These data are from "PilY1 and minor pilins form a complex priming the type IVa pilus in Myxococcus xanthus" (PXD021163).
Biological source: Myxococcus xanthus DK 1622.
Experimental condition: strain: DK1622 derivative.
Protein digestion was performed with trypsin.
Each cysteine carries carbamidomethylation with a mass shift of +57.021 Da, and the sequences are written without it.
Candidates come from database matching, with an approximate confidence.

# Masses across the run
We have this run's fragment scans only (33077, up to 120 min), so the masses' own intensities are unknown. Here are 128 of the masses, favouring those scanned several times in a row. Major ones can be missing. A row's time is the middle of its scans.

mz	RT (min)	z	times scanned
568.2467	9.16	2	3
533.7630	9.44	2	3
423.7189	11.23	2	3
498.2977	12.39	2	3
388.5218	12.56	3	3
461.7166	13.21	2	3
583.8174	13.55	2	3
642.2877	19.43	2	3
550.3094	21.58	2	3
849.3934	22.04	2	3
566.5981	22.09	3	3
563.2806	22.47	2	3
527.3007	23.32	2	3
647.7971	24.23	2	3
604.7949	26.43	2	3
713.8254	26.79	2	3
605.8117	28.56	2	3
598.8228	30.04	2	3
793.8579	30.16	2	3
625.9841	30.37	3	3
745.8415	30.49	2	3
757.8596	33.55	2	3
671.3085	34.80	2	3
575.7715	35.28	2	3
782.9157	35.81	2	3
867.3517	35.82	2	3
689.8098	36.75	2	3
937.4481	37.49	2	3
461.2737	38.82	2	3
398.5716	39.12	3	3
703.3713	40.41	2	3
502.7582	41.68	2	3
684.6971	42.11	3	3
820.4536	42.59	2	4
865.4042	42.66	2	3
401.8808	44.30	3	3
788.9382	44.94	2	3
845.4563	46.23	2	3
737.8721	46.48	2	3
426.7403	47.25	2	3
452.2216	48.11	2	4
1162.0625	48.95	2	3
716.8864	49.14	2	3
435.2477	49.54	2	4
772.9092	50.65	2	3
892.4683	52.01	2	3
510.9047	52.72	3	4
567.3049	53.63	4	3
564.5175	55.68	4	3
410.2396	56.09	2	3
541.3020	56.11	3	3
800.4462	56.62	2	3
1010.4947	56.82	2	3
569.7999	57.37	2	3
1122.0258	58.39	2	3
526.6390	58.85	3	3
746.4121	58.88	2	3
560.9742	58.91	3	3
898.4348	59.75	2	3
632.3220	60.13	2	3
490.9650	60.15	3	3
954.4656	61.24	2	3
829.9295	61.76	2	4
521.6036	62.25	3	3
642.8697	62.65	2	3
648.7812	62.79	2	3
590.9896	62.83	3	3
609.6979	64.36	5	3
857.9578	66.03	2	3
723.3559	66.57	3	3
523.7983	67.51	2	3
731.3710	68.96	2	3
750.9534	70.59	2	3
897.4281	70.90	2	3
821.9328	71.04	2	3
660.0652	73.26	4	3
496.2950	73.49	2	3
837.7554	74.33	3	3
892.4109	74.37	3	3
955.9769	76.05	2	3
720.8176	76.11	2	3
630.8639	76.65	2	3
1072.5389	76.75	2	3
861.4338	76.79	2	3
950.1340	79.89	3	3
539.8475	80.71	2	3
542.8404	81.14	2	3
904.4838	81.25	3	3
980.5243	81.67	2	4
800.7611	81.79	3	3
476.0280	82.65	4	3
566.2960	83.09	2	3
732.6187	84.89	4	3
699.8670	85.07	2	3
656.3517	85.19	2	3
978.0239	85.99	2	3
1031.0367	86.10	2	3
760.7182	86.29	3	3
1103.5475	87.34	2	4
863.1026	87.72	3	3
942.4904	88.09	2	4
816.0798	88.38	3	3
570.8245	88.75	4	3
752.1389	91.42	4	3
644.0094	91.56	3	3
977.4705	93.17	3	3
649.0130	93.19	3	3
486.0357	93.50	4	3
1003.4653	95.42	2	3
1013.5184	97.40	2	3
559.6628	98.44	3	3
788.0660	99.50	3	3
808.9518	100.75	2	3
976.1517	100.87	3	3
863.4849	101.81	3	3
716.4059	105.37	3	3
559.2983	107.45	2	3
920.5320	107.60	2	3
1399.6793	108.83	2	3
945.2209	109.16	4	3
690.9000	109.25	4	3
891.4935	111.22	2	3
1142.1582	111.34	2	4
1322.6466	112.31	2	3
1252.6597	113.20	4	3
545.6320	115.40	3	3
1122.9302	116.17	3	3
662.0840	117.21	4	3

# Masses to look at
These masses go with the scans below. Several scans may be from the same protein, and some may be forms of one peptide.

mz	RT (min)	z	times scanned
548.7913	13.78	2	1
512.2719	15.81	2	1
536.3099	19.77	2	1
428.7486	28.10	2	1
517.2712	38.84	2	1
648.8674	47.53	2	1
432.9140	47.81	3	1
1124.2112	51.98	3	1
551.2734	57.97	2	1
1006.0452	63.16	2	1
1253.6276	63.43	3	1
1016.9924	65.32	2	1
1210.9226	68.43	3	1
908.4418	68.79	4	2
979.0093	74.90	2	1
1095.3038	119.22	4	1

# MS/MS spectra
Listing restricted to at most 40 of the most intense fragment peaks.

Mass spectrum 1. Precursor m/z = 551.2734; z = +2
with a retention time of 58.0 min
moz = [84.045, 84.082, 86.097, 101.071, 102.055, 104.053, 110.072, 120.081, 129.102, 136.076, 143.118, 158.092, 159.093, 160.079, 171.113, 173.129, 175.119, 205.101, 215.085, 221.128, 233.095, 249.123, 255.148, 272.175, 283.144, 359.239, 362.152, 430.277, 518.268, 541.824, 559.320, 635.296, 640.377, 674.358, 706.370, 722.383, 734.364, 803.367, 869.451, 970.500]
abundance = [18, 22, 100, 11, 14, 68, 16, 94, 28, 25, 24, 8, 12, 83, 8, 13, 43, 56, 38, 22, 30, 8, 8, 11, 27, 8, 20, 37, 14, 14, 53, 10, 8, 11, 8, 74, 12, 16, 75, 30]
First choice: MTFYEAALR (99%)
Source protein: HTH HARE-type domain-containing protein (MXAN_4155, Q1D4U3)
Fragment ions:
m/z 86.097: immonium L/I
m/z 120.081: immonium F
m/z 869.451: y7+
m/z 722.383: y6+
m/z 104.053: immonium M
m/z 205.101: a2+
m/z 559.320: y5+
m/z 175.119: y1+
m/z 215.085: b2-H2O+
m/z 430.277: y4+
m/z 970.500: y8+
m/z 233.095: b2+
m/z 136.076: immonium Y
m/z 221.128: int. TF-CO
m/z 362.152: b3-H2O+
m/z 84.045: immonium E-H2O
m/z 102.055: immonium E
m/z 359.239: y3+
m/z 158.092: y1-NH3+
m/z 249.123: int. TF

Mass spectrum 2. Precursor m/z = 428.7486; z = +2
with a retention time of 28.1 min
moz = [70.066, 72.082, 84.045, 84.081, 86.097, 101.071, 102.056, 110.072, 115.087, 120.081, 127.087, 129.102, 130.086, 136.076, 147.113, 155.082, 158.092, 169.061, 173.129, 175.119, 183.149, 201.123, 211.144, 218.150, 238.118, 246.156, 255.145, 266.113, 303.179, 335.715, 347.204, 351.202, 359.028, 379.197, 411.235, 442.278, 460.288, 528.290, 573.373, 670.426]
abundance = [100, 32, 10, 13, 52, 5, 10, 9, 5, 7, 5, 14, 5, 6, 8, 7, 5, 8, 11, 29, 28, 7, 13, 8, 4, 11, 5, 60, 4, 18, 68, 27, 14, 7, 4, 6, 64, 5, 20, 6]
First choice: EGPLLTAR (99%)
Source protein: HTH HARE-type domain-containing protein (MXAN_4155, Q1D4U3)
Fragment ions:
m/z 70.066: immonium P
m/z 347.204: y3+
m/z 460.288: y4+
m/z 266.113: b3-H2O+
m/z 86.097: immonium L/I
m/z 175.119: y1+
m/z 183.149: int. PL-CO
m/z 573.373: y5+
m/z 335.715: y6++
m/z 211.144: int. PL
m/z 246.156: y2+
m/z 84.045: immonium E-H2O
m/z 102.056: a1+
m/z 169.061: b2-H2O+
m/z 155.082: int. GP
m/z 379.197: b4-H2O+
m/z 670.426: y6+
m/z 442.278: y4-H2O+
m/z 158.092: y1-NH3+
m/z 127.087: int. GP-CO

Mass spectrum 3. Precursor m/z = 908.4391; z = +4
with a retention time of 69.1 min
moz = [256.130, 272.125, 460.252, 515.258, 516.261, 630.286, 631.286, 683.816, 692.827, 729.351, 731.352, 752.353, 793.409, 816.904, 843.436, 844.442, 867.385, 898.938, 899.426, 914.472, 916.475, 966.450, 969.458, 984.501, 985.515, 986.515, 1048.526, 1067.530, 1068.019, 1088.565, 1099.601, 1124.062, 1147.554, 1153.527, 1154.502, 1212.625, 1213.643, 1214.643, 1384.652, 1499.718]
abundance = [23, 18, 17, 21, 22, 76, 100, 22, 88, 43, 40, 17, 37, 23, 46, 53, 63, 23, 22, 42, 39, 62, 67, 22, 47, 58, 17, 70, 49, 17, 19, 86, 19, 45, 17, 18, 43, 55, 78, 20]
First choice: KQDTTGQAEIELAAGHTGEPVLPGTYVDYETSPR (60%)
Source protein: Cyclic nucleotide-binding domain protein (MXAN_6248, Q1CYZ6), if the peptide is right
Fragment ions:
m/z 692.827: y12++
m/z 1124.062: b22++
m/z 1384.652: y12+
m/z 1067.530: b21++
m/z 969.458: b19++
m/z 867.385: y7+
m/z 966.450: y8+
m/z 816.904: b16-H2O++
m/z 256.130: int. PGT
m/z 683.816: y12-H2O++
m/z 460.252: y4+
m/z 752.353: y6+

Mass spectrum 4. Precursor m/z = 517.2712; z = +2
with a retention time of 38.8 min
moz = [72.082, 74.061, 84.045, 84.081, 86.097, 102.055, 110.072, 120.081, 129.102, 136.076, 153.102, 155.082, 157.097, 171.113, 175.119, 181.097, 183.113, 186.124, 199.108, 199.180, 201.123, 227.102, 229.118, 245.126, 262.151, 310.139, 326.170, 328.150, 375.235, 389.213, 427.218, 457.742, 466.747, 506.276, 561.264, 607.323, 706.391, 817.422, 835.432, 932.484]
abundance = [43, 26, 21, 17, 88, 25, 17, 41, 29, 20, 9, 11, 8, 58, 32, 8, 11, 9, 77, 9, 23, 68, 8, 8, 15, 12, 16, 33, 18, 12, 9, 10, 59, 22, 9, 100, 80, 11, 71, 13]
First choice: TPEVTMLSR (99%)
Source protein: HTH HARE-type domain-containing protein (MXAN_4155, Q1D4U3)
Fragment ions:
m/z 607.323: y5+
m/z 86.097: immonium L/I
m/z 706.391: y6+
m/z 199.108: b2+
m/z 835.432: y7+
m/z 227.102: int. PE
m/z 466.747: y8++
m/z 171.113: a2+
m/z 72.082: immonium V
m/z 328.150: b3+
m/z 175.119: y1+
m/z 74.061: a1+
m/z 102.055: immonium E
m/z 201.123: int. VT
m/z 506.276: y4+
m/z 84.045: immonium E-H2O
m/z 375.235: y3+
m/z 326.170: int. PEV
m/z 262.151: y2+
m/z 932.484: y8+
m/z 310.139: b3-H2O+
m/z 183.113: int. VT-H2O
m/z 817.422: y7-H2O+
m/z 457.742: y8-H2O++
m/z 427.218: b4+
m/z 229.118: int. EV
m/z 245.126: y2-NH3+
m/z 181.097: b2-H2O+

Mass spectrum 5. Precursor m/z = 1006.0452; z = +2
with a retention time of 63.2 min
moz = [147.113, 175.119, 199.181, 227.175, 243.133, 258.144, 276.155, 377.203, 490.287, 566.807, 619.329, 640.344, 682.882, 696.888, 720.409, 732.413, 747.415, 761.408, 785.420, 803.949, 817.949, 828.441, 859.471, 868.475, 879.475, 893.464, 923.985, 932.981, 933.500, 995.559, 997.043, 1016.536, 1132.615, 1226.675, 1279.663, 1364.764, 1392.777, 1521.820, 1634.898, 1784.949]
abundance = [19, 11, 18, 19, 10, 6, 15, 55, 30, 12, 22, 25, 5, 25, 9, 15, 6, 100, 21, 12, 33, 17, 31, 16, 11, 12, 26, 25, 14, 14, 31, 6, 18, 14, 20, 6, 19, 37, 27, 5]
First choice: ILESEGRPLHFLEITEK (99%)
Source protein: HTH HARE-type domain-containing protein (MXAN_4155, Q1D4U3)
Fragment ions:
m/z 761.408: b13++
m/z 377.203: y3+
m/z 1521.820: b13+
m/z 817.949: b14++
m/z 859.471: b15-H2O++
m/z 997.043: precursor-H2O++
m/z 490.287: y4+
m/z 1634.898: b14+
m/z 923.985: b16-H2O++
m/z 640.344: b11++
m/z 932.981: b16++
m/z 696.888: b12++
m/z 619.329: y5+
m/z 785.420: b7+
m/z 1279.663: b11+
m/z 147.113: y1+
m/z 227.175: b2+
m/z 1392.777: b12+
m/z 199.181: a2+
m/z 1132.615: b10+
m/z 828.441: y14++
m/z 868.475: b15++
m/z 732.413: y6+
m/z 276.155: y2+
m/z 1226.675: y10+
m/z 995.559: b9+
m/z 566.807: b10++
m/z 879.475: y7+
m/z 243.133: int. LE
m/z 720.409: y12++
m/z 258.144: y2-H2O+
m/z 1364.764: y11-H2O+
m/z 1016.536: y8+
m/z 1784.949: y15+
m/z 682.882: y11-H2O++

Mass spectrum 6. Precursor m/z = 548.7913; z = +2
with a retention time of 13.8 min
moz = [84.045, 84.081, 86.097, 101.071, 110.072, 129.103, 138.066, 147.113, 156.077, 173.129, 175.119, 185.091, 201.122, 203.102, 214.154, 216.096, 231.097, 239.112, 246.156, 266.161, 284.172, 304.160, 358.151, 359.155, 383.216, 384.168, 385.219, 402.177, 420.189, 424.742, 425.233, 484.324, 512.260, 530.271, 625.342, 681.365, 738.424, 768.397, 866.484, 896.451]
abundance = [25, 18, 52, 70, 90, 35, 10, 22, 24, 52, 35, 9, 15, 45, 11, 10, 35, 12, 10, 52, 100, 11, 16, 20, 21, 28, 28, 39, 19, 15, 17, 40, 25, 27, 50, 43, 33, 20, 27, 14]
First choice: TEQIIEHAR (99%)
Source protein: HTH HARE-type domain-containing protein (MXAN_4155, Q1D4U3)
Fragment ions:
m/z 110.072: immonium H
m/z 101.071: immonium Q
m/z 86.097: immonium L/I
m/z 625.342: y5+
m/z 203.102: a2+
m/z 175.119: y1+
m/z 231.097: b2+
m/z 738.424: y6+
m/z 866.484: y7+
m/z 512.260: y4+
m/z 84.045: immonium E-H2O
m/z 383.216: y3+
m/z 359.155: b3+
m/z 425.233: y7-NH3++
m/z 424.742: y7-H2O++
m/z 246.156: y2+

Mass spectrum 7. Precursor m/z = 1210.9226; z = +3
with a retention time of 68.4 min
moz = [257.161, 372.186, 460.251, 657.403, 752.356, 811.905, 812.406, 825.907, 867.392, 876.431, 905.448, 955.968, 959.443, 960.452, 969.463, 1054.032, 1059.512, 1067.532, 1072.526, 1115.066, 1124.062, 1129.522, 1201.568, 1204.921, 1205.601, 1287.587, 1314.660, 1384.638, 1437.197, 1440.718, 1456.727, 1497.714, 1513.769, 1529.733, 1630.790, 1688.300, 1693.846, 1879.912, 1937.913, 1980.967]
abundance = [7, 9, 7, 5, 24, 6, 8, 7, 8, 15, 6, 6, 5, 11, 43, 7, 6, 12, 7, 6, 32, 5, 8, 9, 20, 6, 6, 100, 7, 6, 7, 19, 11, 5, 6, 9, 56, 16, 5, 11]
First choice: KQDTTGQAEIELAAGHTGEPVLPGTYVDYETSPR (99%)
Source protein: Cyclic nucleotide-binding domain protein (MXAN_6248, Q1CYZ6)
Fragment ions:
m/z 1384.638: y12+
m/z 1693.846: y15+
m/z 969.463: b19++
m/z 1124.062: b22++
m/z 752.356: y6+
m/z 1497.714: y13+
m/z 1879.912: y17+
m/z 876.431: b17++
m/z 1067.532: b21++
m/z 1980.967: y18+
m/z 960.452: b19-H2O++
m/z 372.186: b3+
m/z 1204.921: precursor-H2O+++
m/z 1201.568: b11+
m/z 867.392: y7+
m/z 1072.526: b10+
m/z 460.251: y4+
m/z 1456.727: b14+
m/z 257.161: b2+
m/z 825.907: b16++
m/z 1287.587: y11+
m/z 1115.066: b22-H2O++
m/z 1314.660: b12+
m/z 1059.512: y19++
m/z 959.443: b9+
m/z 1129.522: y9+
m/z 1937.913: b19+

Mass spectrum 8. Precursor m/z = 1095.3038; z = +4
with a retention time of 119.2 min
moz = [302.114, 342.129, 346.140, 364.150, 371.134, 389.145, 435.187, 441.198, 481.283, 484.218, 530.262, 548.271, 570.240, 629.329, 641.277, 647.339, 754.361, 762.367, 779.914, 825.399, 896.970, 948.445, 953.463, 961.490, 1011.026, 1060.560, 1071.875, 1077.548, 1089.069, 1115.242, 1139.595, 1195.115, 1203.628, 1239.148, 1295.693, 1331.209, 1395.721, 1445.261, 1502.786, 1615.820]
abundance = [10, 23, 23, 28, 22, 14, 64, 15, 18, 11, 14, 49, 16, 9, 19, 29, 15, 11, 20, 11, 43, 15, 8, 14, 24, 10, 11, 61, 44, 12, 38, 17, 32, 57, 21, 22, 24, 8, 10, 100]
First choice: DTFALVDWSIPEDVEALAQTGVVEPHPEEELPPLRPPER (99%)
Source protein: HTH HARE-type domain-containing protein (MXAN_4155, Q1D4U3)
Fragment ions:
m/z 1615.820: y29++
m/z 435.187: b4+
m/z 1077.548: y29+++
m/z 1239.148: y22++
m/z 548.271: b5+
m/z 1089.069: y19++
m/z 896.970: y15++
m/z 1139.595: y20++
m/z 1203.628: y21++
m/z 647.339: b6+
m/z 364.150: b3+
m/z 1011.026: y17++
m/z 1395.721: y25++
m/z 342.129: int. PED
m/z 346.140: b3-H2O+
m/z 1331.209: y24++
m/z 371.134: int. DWS-H2O
m/z 1295.693: y23++
m/z 779.914: y13++
m/z 641.277: int. PEDVEA
m/z 481.283: y8++
m/z 1195.115: y21-NH3++
m/z 570.240: int. PEDVE
m/z 948.445: b8+
m/z 441.198: int. PEDV
m/z 961.490: y16++
m/z 530.262: b5-H2O+
m/z 389.145: int. DWS
m/z 1115.242: y30+++
m/z 762.367: b7+
m/z 302.114: int. DW
m/z 1060.560: y18++
m/z 629.329: b6-H2O+
m/z 1445.261: y26++

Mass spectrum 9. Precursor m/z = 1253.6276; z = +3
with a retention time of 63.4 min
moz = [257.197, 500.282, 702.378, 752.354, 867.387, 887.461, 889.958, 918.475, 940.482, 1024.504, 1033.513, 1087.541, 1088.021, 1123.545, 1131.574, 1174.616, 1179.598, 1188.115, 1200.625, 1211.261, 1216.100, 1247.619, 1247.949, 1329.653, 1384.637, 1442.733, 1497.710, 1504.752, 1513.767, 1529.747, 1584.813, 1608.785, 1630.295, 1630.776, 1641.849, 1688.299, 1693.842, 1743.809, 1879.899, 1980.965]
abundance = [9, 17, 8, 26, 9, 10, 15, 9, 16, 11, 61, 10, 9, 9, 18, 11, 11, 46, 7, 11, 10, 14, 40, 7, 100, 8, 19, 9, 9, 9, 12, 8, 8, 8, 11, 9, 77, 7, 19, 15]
Relative to scan 7, the neutral mass is about 128.11 Da heavier. Shared peaks include scan 7's y6+, y7+, y12+, y13+, y15+, y17+ and y18+. Moved by the same mass, divided by the ion's charge: that scan's b9+ to 1087.541 (b10+ here), b10+ to 1200.625 (b11+ here), b11+ to 1329.653 (b12+ here), b14+ to 1584.813 (b15+ here), b16++ to 889.958 (b17++ here).
First choice: KKQDTTGQAEIELAAGHTGEPVLPGTYVDYETSPR (99%)
Source protein: Cyclic nucleotide-binding domain protein (MXAN_6248, Q1CYZ6)
Fragment ions:
m/z 1384.637: y12+
m/z 1693.842: y15+
m/z 1033.513: b20++
m/z 1188.115: b23++
m/z 1247.949: precursor-NH3+++
m/z 752.354: y6+
m/z 1879.899: y17+
m/z 1497.710: y13+
m/z 1131.574: b22++
m/z 500.282: b4+
m/z 940.482: b18++
m/z 1980.965: y18+
m/z 889.958: b17++
m/z 1247.619: precursor-H2O+++
m/z 1584.813: b15+
m/z 1179.598: b23-NH3++
m/z 1024.504: b20-H2O++
m/z 1641.849: b16+
m/z 1087.541: b10+
m/z 887.461: b8+
m/z 257.197: b2+
m/z 1513.767: b14+
m/z 1088.021: y20++
m/z 1123.545: y21++
m/z 867.387: y7+
m/z 1442.733: b13+
m/z 1630.295: y31++
m/z 702.378: b6+
m/z 1329.653: b12+
m/z 1200.625: b11+

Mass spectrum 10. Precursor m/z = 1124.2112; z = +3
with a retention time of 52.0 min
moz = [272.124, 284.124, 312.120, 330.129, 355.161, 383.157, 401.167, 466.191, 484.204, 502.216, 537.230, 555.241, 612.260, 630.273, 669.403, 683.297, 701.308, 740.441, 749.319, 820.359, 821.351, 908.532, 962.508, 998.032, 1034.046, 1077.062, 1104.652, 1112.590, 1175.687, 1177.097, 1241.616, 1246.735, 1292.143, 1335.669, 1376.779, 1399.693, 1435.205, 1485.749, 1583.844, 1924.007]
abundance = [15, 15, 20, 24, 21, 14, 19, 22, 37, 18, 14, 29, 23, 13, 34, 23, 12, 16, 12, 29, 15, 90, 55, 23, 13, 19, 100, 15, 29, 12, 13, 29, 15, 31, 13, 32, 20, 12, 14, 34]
First choice: EAEATAGASTEEASAAPAGDAHEAAPVPAAPVLQGR (99%)
Source protein: HTH HARE-type domain-containing protein (MXAN_4155, Q1D4U3)
Fragment ions:
m/z 1104.652: y11+
m/z 908.532: y9+
m/z 962.508: y20++
m/z 484.204: b5-H2O+
m/z 1924.007: y20+
m/z 669.403: y6+
m/z 1399.693: y30++
m/z 1335.669: y28++
m/z 1175.687: y12+
m/z 1246.735: y13+
m/z 555.241: b6-H2O+
m/z 330.129: b3+
m/z 612.260: b7-H2O+
m/z 683.297: b8-H2O+
m/z 998.032: y21++
m/z 1435.205: y31++
m/z 312.120: b3-H2O+
m/z 401.167: b4+
m/z 1077.062: y23++
m/z 502.216: b5+
m/z 740.441: y7+
m/z 1292.143: y27++
m/z 272.124: int. AEA
m/z 1112.590: y24++
m/z 1583.844: y16+
m/z 383.157: b4-H2O+
m/z 630.273: b7+
m/z 1241.616: y26++
m/z 701.308: b8+
m/z 1485.749: y32++
m/z 1177.097: y25++

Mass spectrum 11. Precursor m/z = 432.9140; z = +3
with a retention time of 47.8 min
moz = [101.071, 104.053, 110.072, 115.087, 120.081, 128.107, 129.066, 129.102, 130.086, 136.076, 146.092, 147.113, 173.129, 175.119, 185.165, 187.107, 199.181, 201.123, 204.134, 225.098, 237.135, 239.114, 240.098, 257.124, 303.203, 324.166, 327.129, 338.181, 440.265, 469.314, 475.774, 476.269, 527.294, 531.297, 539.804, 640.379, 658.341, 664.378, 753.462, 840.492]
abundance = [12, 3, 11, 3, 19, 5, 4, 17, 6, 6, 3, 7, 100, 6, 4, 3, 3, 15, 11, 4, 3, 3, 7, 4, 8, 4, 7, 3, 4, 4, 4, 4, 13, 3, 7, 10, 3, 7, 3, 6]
First choice: SIQQSLLSHVGK (99%)
Source protein: HTH HARE-type domain-containing protein (MXAN_4155, Q1D4U3)
Fragment ions:
m/z 173.129: a2+
m/z 129.102: y1-H2O+
m/z 201.123: b2+
m/z 527.294: y5+
m/z 101.071: immonium Q
m/z 110.072: immonium H
m/z 204.134: y2+
m/z 640.379: y6+
m/z 303.203: y3+
m/z 539.804: y10-H2O++
m/z 147.113: y1+
m/z 130.086: y1-NH3+
m/z 840.492: y8+
m/z 440.265: y4+
m/z 324.166: int. SHV
m/z 476.269: y9-NH3++
m/z 225.098: int. SH
m/z 475.774: y9-H2O++
m/z 257.124: int. QQ
m/z 338.181: int. LSH
m/z 187.107: y2-NH3+
m/z 753.462: y7+
m/z 237.135: int. HV

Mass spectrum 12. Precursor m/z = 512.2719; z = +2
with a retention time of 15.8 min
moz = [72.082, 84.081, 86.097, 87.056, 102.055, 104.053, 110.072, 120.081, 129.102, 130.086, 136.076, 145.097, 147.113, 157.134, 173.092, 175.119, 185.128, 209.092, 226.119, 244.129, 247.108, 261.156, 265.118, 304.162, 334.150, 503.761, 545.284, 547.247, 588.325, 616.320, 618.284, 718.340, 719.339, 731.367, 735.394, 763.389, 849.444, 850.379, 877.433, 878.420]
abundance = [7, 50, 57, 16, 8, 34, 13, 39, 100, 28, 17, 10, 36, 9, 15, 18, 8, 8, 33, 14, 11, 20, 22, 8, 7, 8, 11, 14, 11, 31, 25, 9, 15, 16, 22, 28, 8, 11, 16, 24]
First choice: RPQYAFNK (99%)
Source protein: HTH HARE-type domain-containing protein (MXAN_4155, Q1D4U3)
Fragment ions:
m/z 129.102: y1-H2O+
m/z 84.081: immonium K-NH3
m/z 120.081: immonium F
m/z 147.113: y1+
m/z 616.320: b5+
m/z 763.389: b6+
m/z 130.086: y1-NH3+
m/z 735.394: a6+
m/z 261.156: y2+
m/z 136.076: immonium Y
m/z 877.433: b7+
m/z 87.056: immonium N
m/z 244.129: y2-NH3+
m/z 588.325: a5+
m/z 545.284: b4+
m/z 503.761: precursor-NH3++

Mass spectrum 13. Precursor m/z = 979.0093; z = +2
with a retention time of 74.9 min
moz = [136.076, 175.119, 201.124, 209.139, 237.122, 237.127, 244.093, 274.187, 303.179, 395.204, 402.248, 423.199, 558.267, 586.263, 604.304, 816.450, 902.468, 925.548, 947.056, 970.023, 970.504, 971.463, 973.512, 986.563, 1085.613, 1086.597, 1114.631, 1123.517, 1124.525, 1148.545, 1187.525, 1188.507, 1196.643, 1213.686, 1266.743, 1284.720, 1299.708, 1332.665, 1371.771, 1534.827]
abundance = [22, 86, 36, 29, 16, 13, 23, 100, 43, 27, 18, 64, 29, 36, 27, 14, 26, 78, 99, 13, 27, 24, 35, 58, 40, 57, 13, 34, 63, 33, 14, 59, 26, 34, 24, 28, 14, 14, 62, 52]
First choice: DLGHYSAQVGLLVSAGDVR (99%)
Source protein: HTH HARE-type domain-containing protein (MXAN_4155, Q1D4U3)
Fragment ions:
m/z 274.187: y2+
m/z 175.119: y1+
m/z 423.199: b4+
m/z 1124.525: b11-NH3+
m/z 1371.771: y14+
m/z 986.563: y10+
m/z 1534.827: y15+
m/z 1085.613: y11+
m/z 586.263: b5+
m/z 201.124: a2+
m/z 1213.686: y12+
m/z 558.267: a5+
m/z 1284.720: y13+
m/z 395.204: a4+
m/z 604.304: y6+
m/z 970.504: precursor-NH3++
m/z 1196.643: y12-NH3+
m/z 971.463: b9+
m/z 244.093: int. AGD
m/z 136.076: immonium Y
m/z 816.450: y8+
m/z 970.023: precursor-H2O++

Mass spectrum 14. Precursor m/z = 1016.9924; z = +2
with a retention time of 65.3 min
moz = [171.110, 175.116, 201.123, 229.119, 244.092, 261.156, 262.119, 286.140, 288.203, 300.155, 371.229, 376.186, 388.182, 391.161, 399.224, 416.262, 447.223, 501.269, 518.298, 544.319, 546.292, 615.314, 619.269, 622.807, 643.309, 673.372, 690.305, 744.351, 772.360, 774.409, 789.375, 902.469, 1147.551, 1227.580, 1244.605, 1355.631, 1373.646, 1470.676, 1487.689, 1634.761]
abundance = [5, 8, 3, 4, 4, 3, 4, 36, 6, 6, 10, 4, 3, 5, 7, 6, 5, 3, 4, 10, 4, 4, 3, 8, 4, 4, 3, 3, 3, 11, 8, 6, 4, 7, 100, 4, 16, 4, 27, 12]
First choice: VADLFNEPMNQTEQQLR (99%)
Source protein: Cyclic nucleotide-binding domain protein (MXAN_6248, Q1CYZ6)
Fragment ions:
m/z 1244.605: y10+
m/z 286.140: b3+
m/z 1487.689: y12+
m/z 1373.646: y11+
m/z 1634.761: y13+
m/z 774.409: y6+
m/z 371.229: a4+
m/z 544.319: y4+
m/z 175.116: y1+
m/z 789.375: b7+
m/z 622.807: y10++
m/z 1227.580: y10-NH3+
m/z 399.224: b4+
m/z 288.203: y2+
m/z 300.155: int. ADL
m/z 902.469: y7+
m/z 416.262: y3+
m/z 447.223: int. ADLF
m/z 391.161: int. FNE
m/z 1470.676: y12-NH3+
m/z 1147.551: y9+
m/z 244.092: int. NE
m/z 229.119: int. DL
m/z 546.292: b5+
m/z 643.309: b6-NH3+
m/z 376.186: int. DLF
m/z 262.119: int. FN
m/z 518.298: a5+
m/z 1355.631: y11-H2O+
m/z 201.123: int. DL-CO
m/z 744.351: y12++

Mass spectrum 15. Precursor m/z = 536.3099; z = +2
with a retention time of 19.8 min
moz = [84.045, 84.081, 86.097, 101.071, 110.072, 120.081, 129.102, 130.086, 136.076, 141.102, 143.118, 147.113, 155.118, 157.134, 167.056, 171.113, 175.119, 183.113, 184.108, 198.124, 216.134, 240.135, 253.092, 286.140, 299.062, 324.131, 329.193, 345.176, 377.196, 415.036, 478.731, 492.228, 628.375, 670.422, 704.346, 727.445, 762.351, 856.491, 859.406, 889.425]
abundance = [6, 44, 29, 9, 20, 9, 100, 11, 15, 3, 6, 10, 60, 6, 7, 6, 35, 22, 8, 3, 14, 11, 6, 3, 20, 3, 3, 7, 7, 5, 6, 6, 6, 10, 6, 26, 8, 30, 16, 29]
First choice: SKEGPLLTAR (90%)
Source protein: HTH HARE-type domain-containing protein (MXAN_4155, Q1D4U3)
Fragment ions:
m/z 84.081: immonium K-NH3
m/z 175.119: y1+
m/z 856.491: y8+
m/z 86.097: immonium L/I
m/z 727.445: y7+
m/z 216.134: b2+
m/z 670.422: y6+
m/z 345.176: b3+
m/z 84.045: immonium E-H2O
m/z 329.193: y3-H2O+
m/z 198.124: b2-H2O+

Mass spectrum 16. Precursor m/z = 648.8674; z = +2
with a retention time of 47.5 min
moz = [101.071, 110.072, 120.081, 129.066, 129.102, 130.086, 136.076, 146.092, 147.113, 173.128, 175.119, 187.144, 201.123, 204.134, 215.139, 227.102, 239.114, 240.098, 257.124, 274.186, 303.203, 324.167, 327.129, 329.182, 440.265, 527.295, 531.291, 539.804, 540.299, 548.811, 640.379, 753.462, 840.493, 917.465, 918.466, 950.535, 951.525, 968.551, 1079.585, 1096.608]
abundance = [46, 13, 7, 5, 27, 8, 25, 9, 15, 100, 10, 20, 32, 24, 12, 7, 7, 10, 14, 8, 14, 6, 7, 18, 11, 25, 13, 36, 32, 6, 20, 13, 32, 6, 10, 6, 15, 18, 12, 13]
The same neutral mass as scan 11, in a different charge state and at about the same time. Recurring here: scan 11's y1+, y2+, y3+, y4+, y5+, y6+, y7+ and y8+.
First choice: SIQQSLLSHVGK (99%)
Source protein: HTH HARE-type domain-containing protein (MXAN_4155, Q1D4U3)
Fragment ions:
m/z 173.128: a2+
m/z 101.071: immonium Q
m/z 539.804: y10-H2O++
m/z 201.123: b2+
m/z 840.493: y8+
m/z 540.299: y10-NH3++
m/z 129.102: y1-H2O+
m/z 527.295: y5+
m/z 204.134: y2+
m/z 640.379: y6+
m/z 968.551: y9+
m/z 329.182: b3+
m/z 147.113: y1+
m/z 951.525: y9-NH3+
m/z 303.203: y3+
m/z 257.124: int. QQ
m/z 110.072: immonium H
m/z 1096.608: y10+
m/z 753.462: y7+
m/z 1079.585: y10-NH3+
m/z 440.265: y4+
m/z 130.086: y1-NH3+
m/z 548.811: y10++
m/z 950.535: y9-H2O+
m/z 324.167: int. SHV

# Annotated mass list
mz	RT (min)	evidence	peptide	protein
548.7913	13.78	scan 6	TEQIIEHAR	HTH HARE-type domain-containing protein (Q1D4U3)
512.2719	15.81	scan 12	RPQYAFNK	HTH HARE-type domain-containing protein (Q1D4U3)
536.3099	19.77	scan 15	SKEGPLLTAR	HTH HARE-type domain-containing protein (Q1D4U3)
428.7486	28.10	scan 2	EGPLLTAR	HTH HARE-type domain-containing protein (Q1D4U3)
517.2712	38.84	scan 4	TPEVTMLSR	HTH HARE-type domain-containing protein (Q1D4U3)
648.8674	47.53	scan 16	SIQQSLLSHVGK	HTH HARE-type domain-containing protein (Q1D4U3)
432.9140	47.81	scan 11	SIQQSLLSHVGK	HTH HARE-type domain-containing protein (Q1D4U3)
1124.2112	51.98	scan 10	EAEATAGASTEEASAAPAGDAHEAAPVPAAPVLQGR	HTH HARE-type domain-containing protein (Q1D4U3)
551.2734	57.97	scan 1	MTFYEAALR	HTH HARE-type domain-containing protein (Q1D4U3)
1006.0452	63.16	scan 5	ILESEGRPLHFLEITEK	HTH HARE-type domain-containing protein (Q1D4U3)
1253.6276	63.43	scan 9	KKQDTTGQAEIELAAGHTGEPVLPGTYVDYETSPR	Cyclic nucleotide-binding domain protein (Q1CYZ6)
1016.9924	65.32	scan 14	VADLFNEPMNQTEQQLR	Cyclic nucleotide-binding domain protein (Q1CYZ6)
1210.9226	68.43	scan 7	KQDTTGQAEIELAAGHTGEPVLPGTYVDYETSPR	Cyclic nucleotide-binding domain protein (Q1CYZ6)
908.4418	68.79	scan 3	KQDTTGQAEIELAAGHTGEPVLPGTYVDYETSPR (uncertain)	Cyclic nucleotide-binding domain protein (Q1CYZ6), if the peptide is right
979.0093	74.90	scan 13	DLGHYSAQVGLLVSAGDVR	HTH HARE-type domain-containing protein (Q1D4U3)
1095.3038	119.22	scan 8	DTFALVDWSIPEDVEALAQTGVVEPHPEEELPPLRPPER	HTH HARE-type domain-containing protein (Q1D4U3)

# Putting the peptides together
- Scans 1, 2, 4, 5, 6, 8, 10, 11, 12, 13, 15 and 16: 11 peptides of HTH HARE-type domain-containing protein (MXAN_4155, Q1D4U3). These scans cover residues 1-47, 66-104, 159-167, 198-205, 313-322, 354-372 and 479-514 of its 807 residues.
- Scans 7, 9 and 14: 3 peptides of Cyclic nucleotide-binding domain protein (MXAN_6248, Q1CYZ6). These scans cover residues 218-252 and 269-285 of its 469 residues. Scan 3 may belong here too.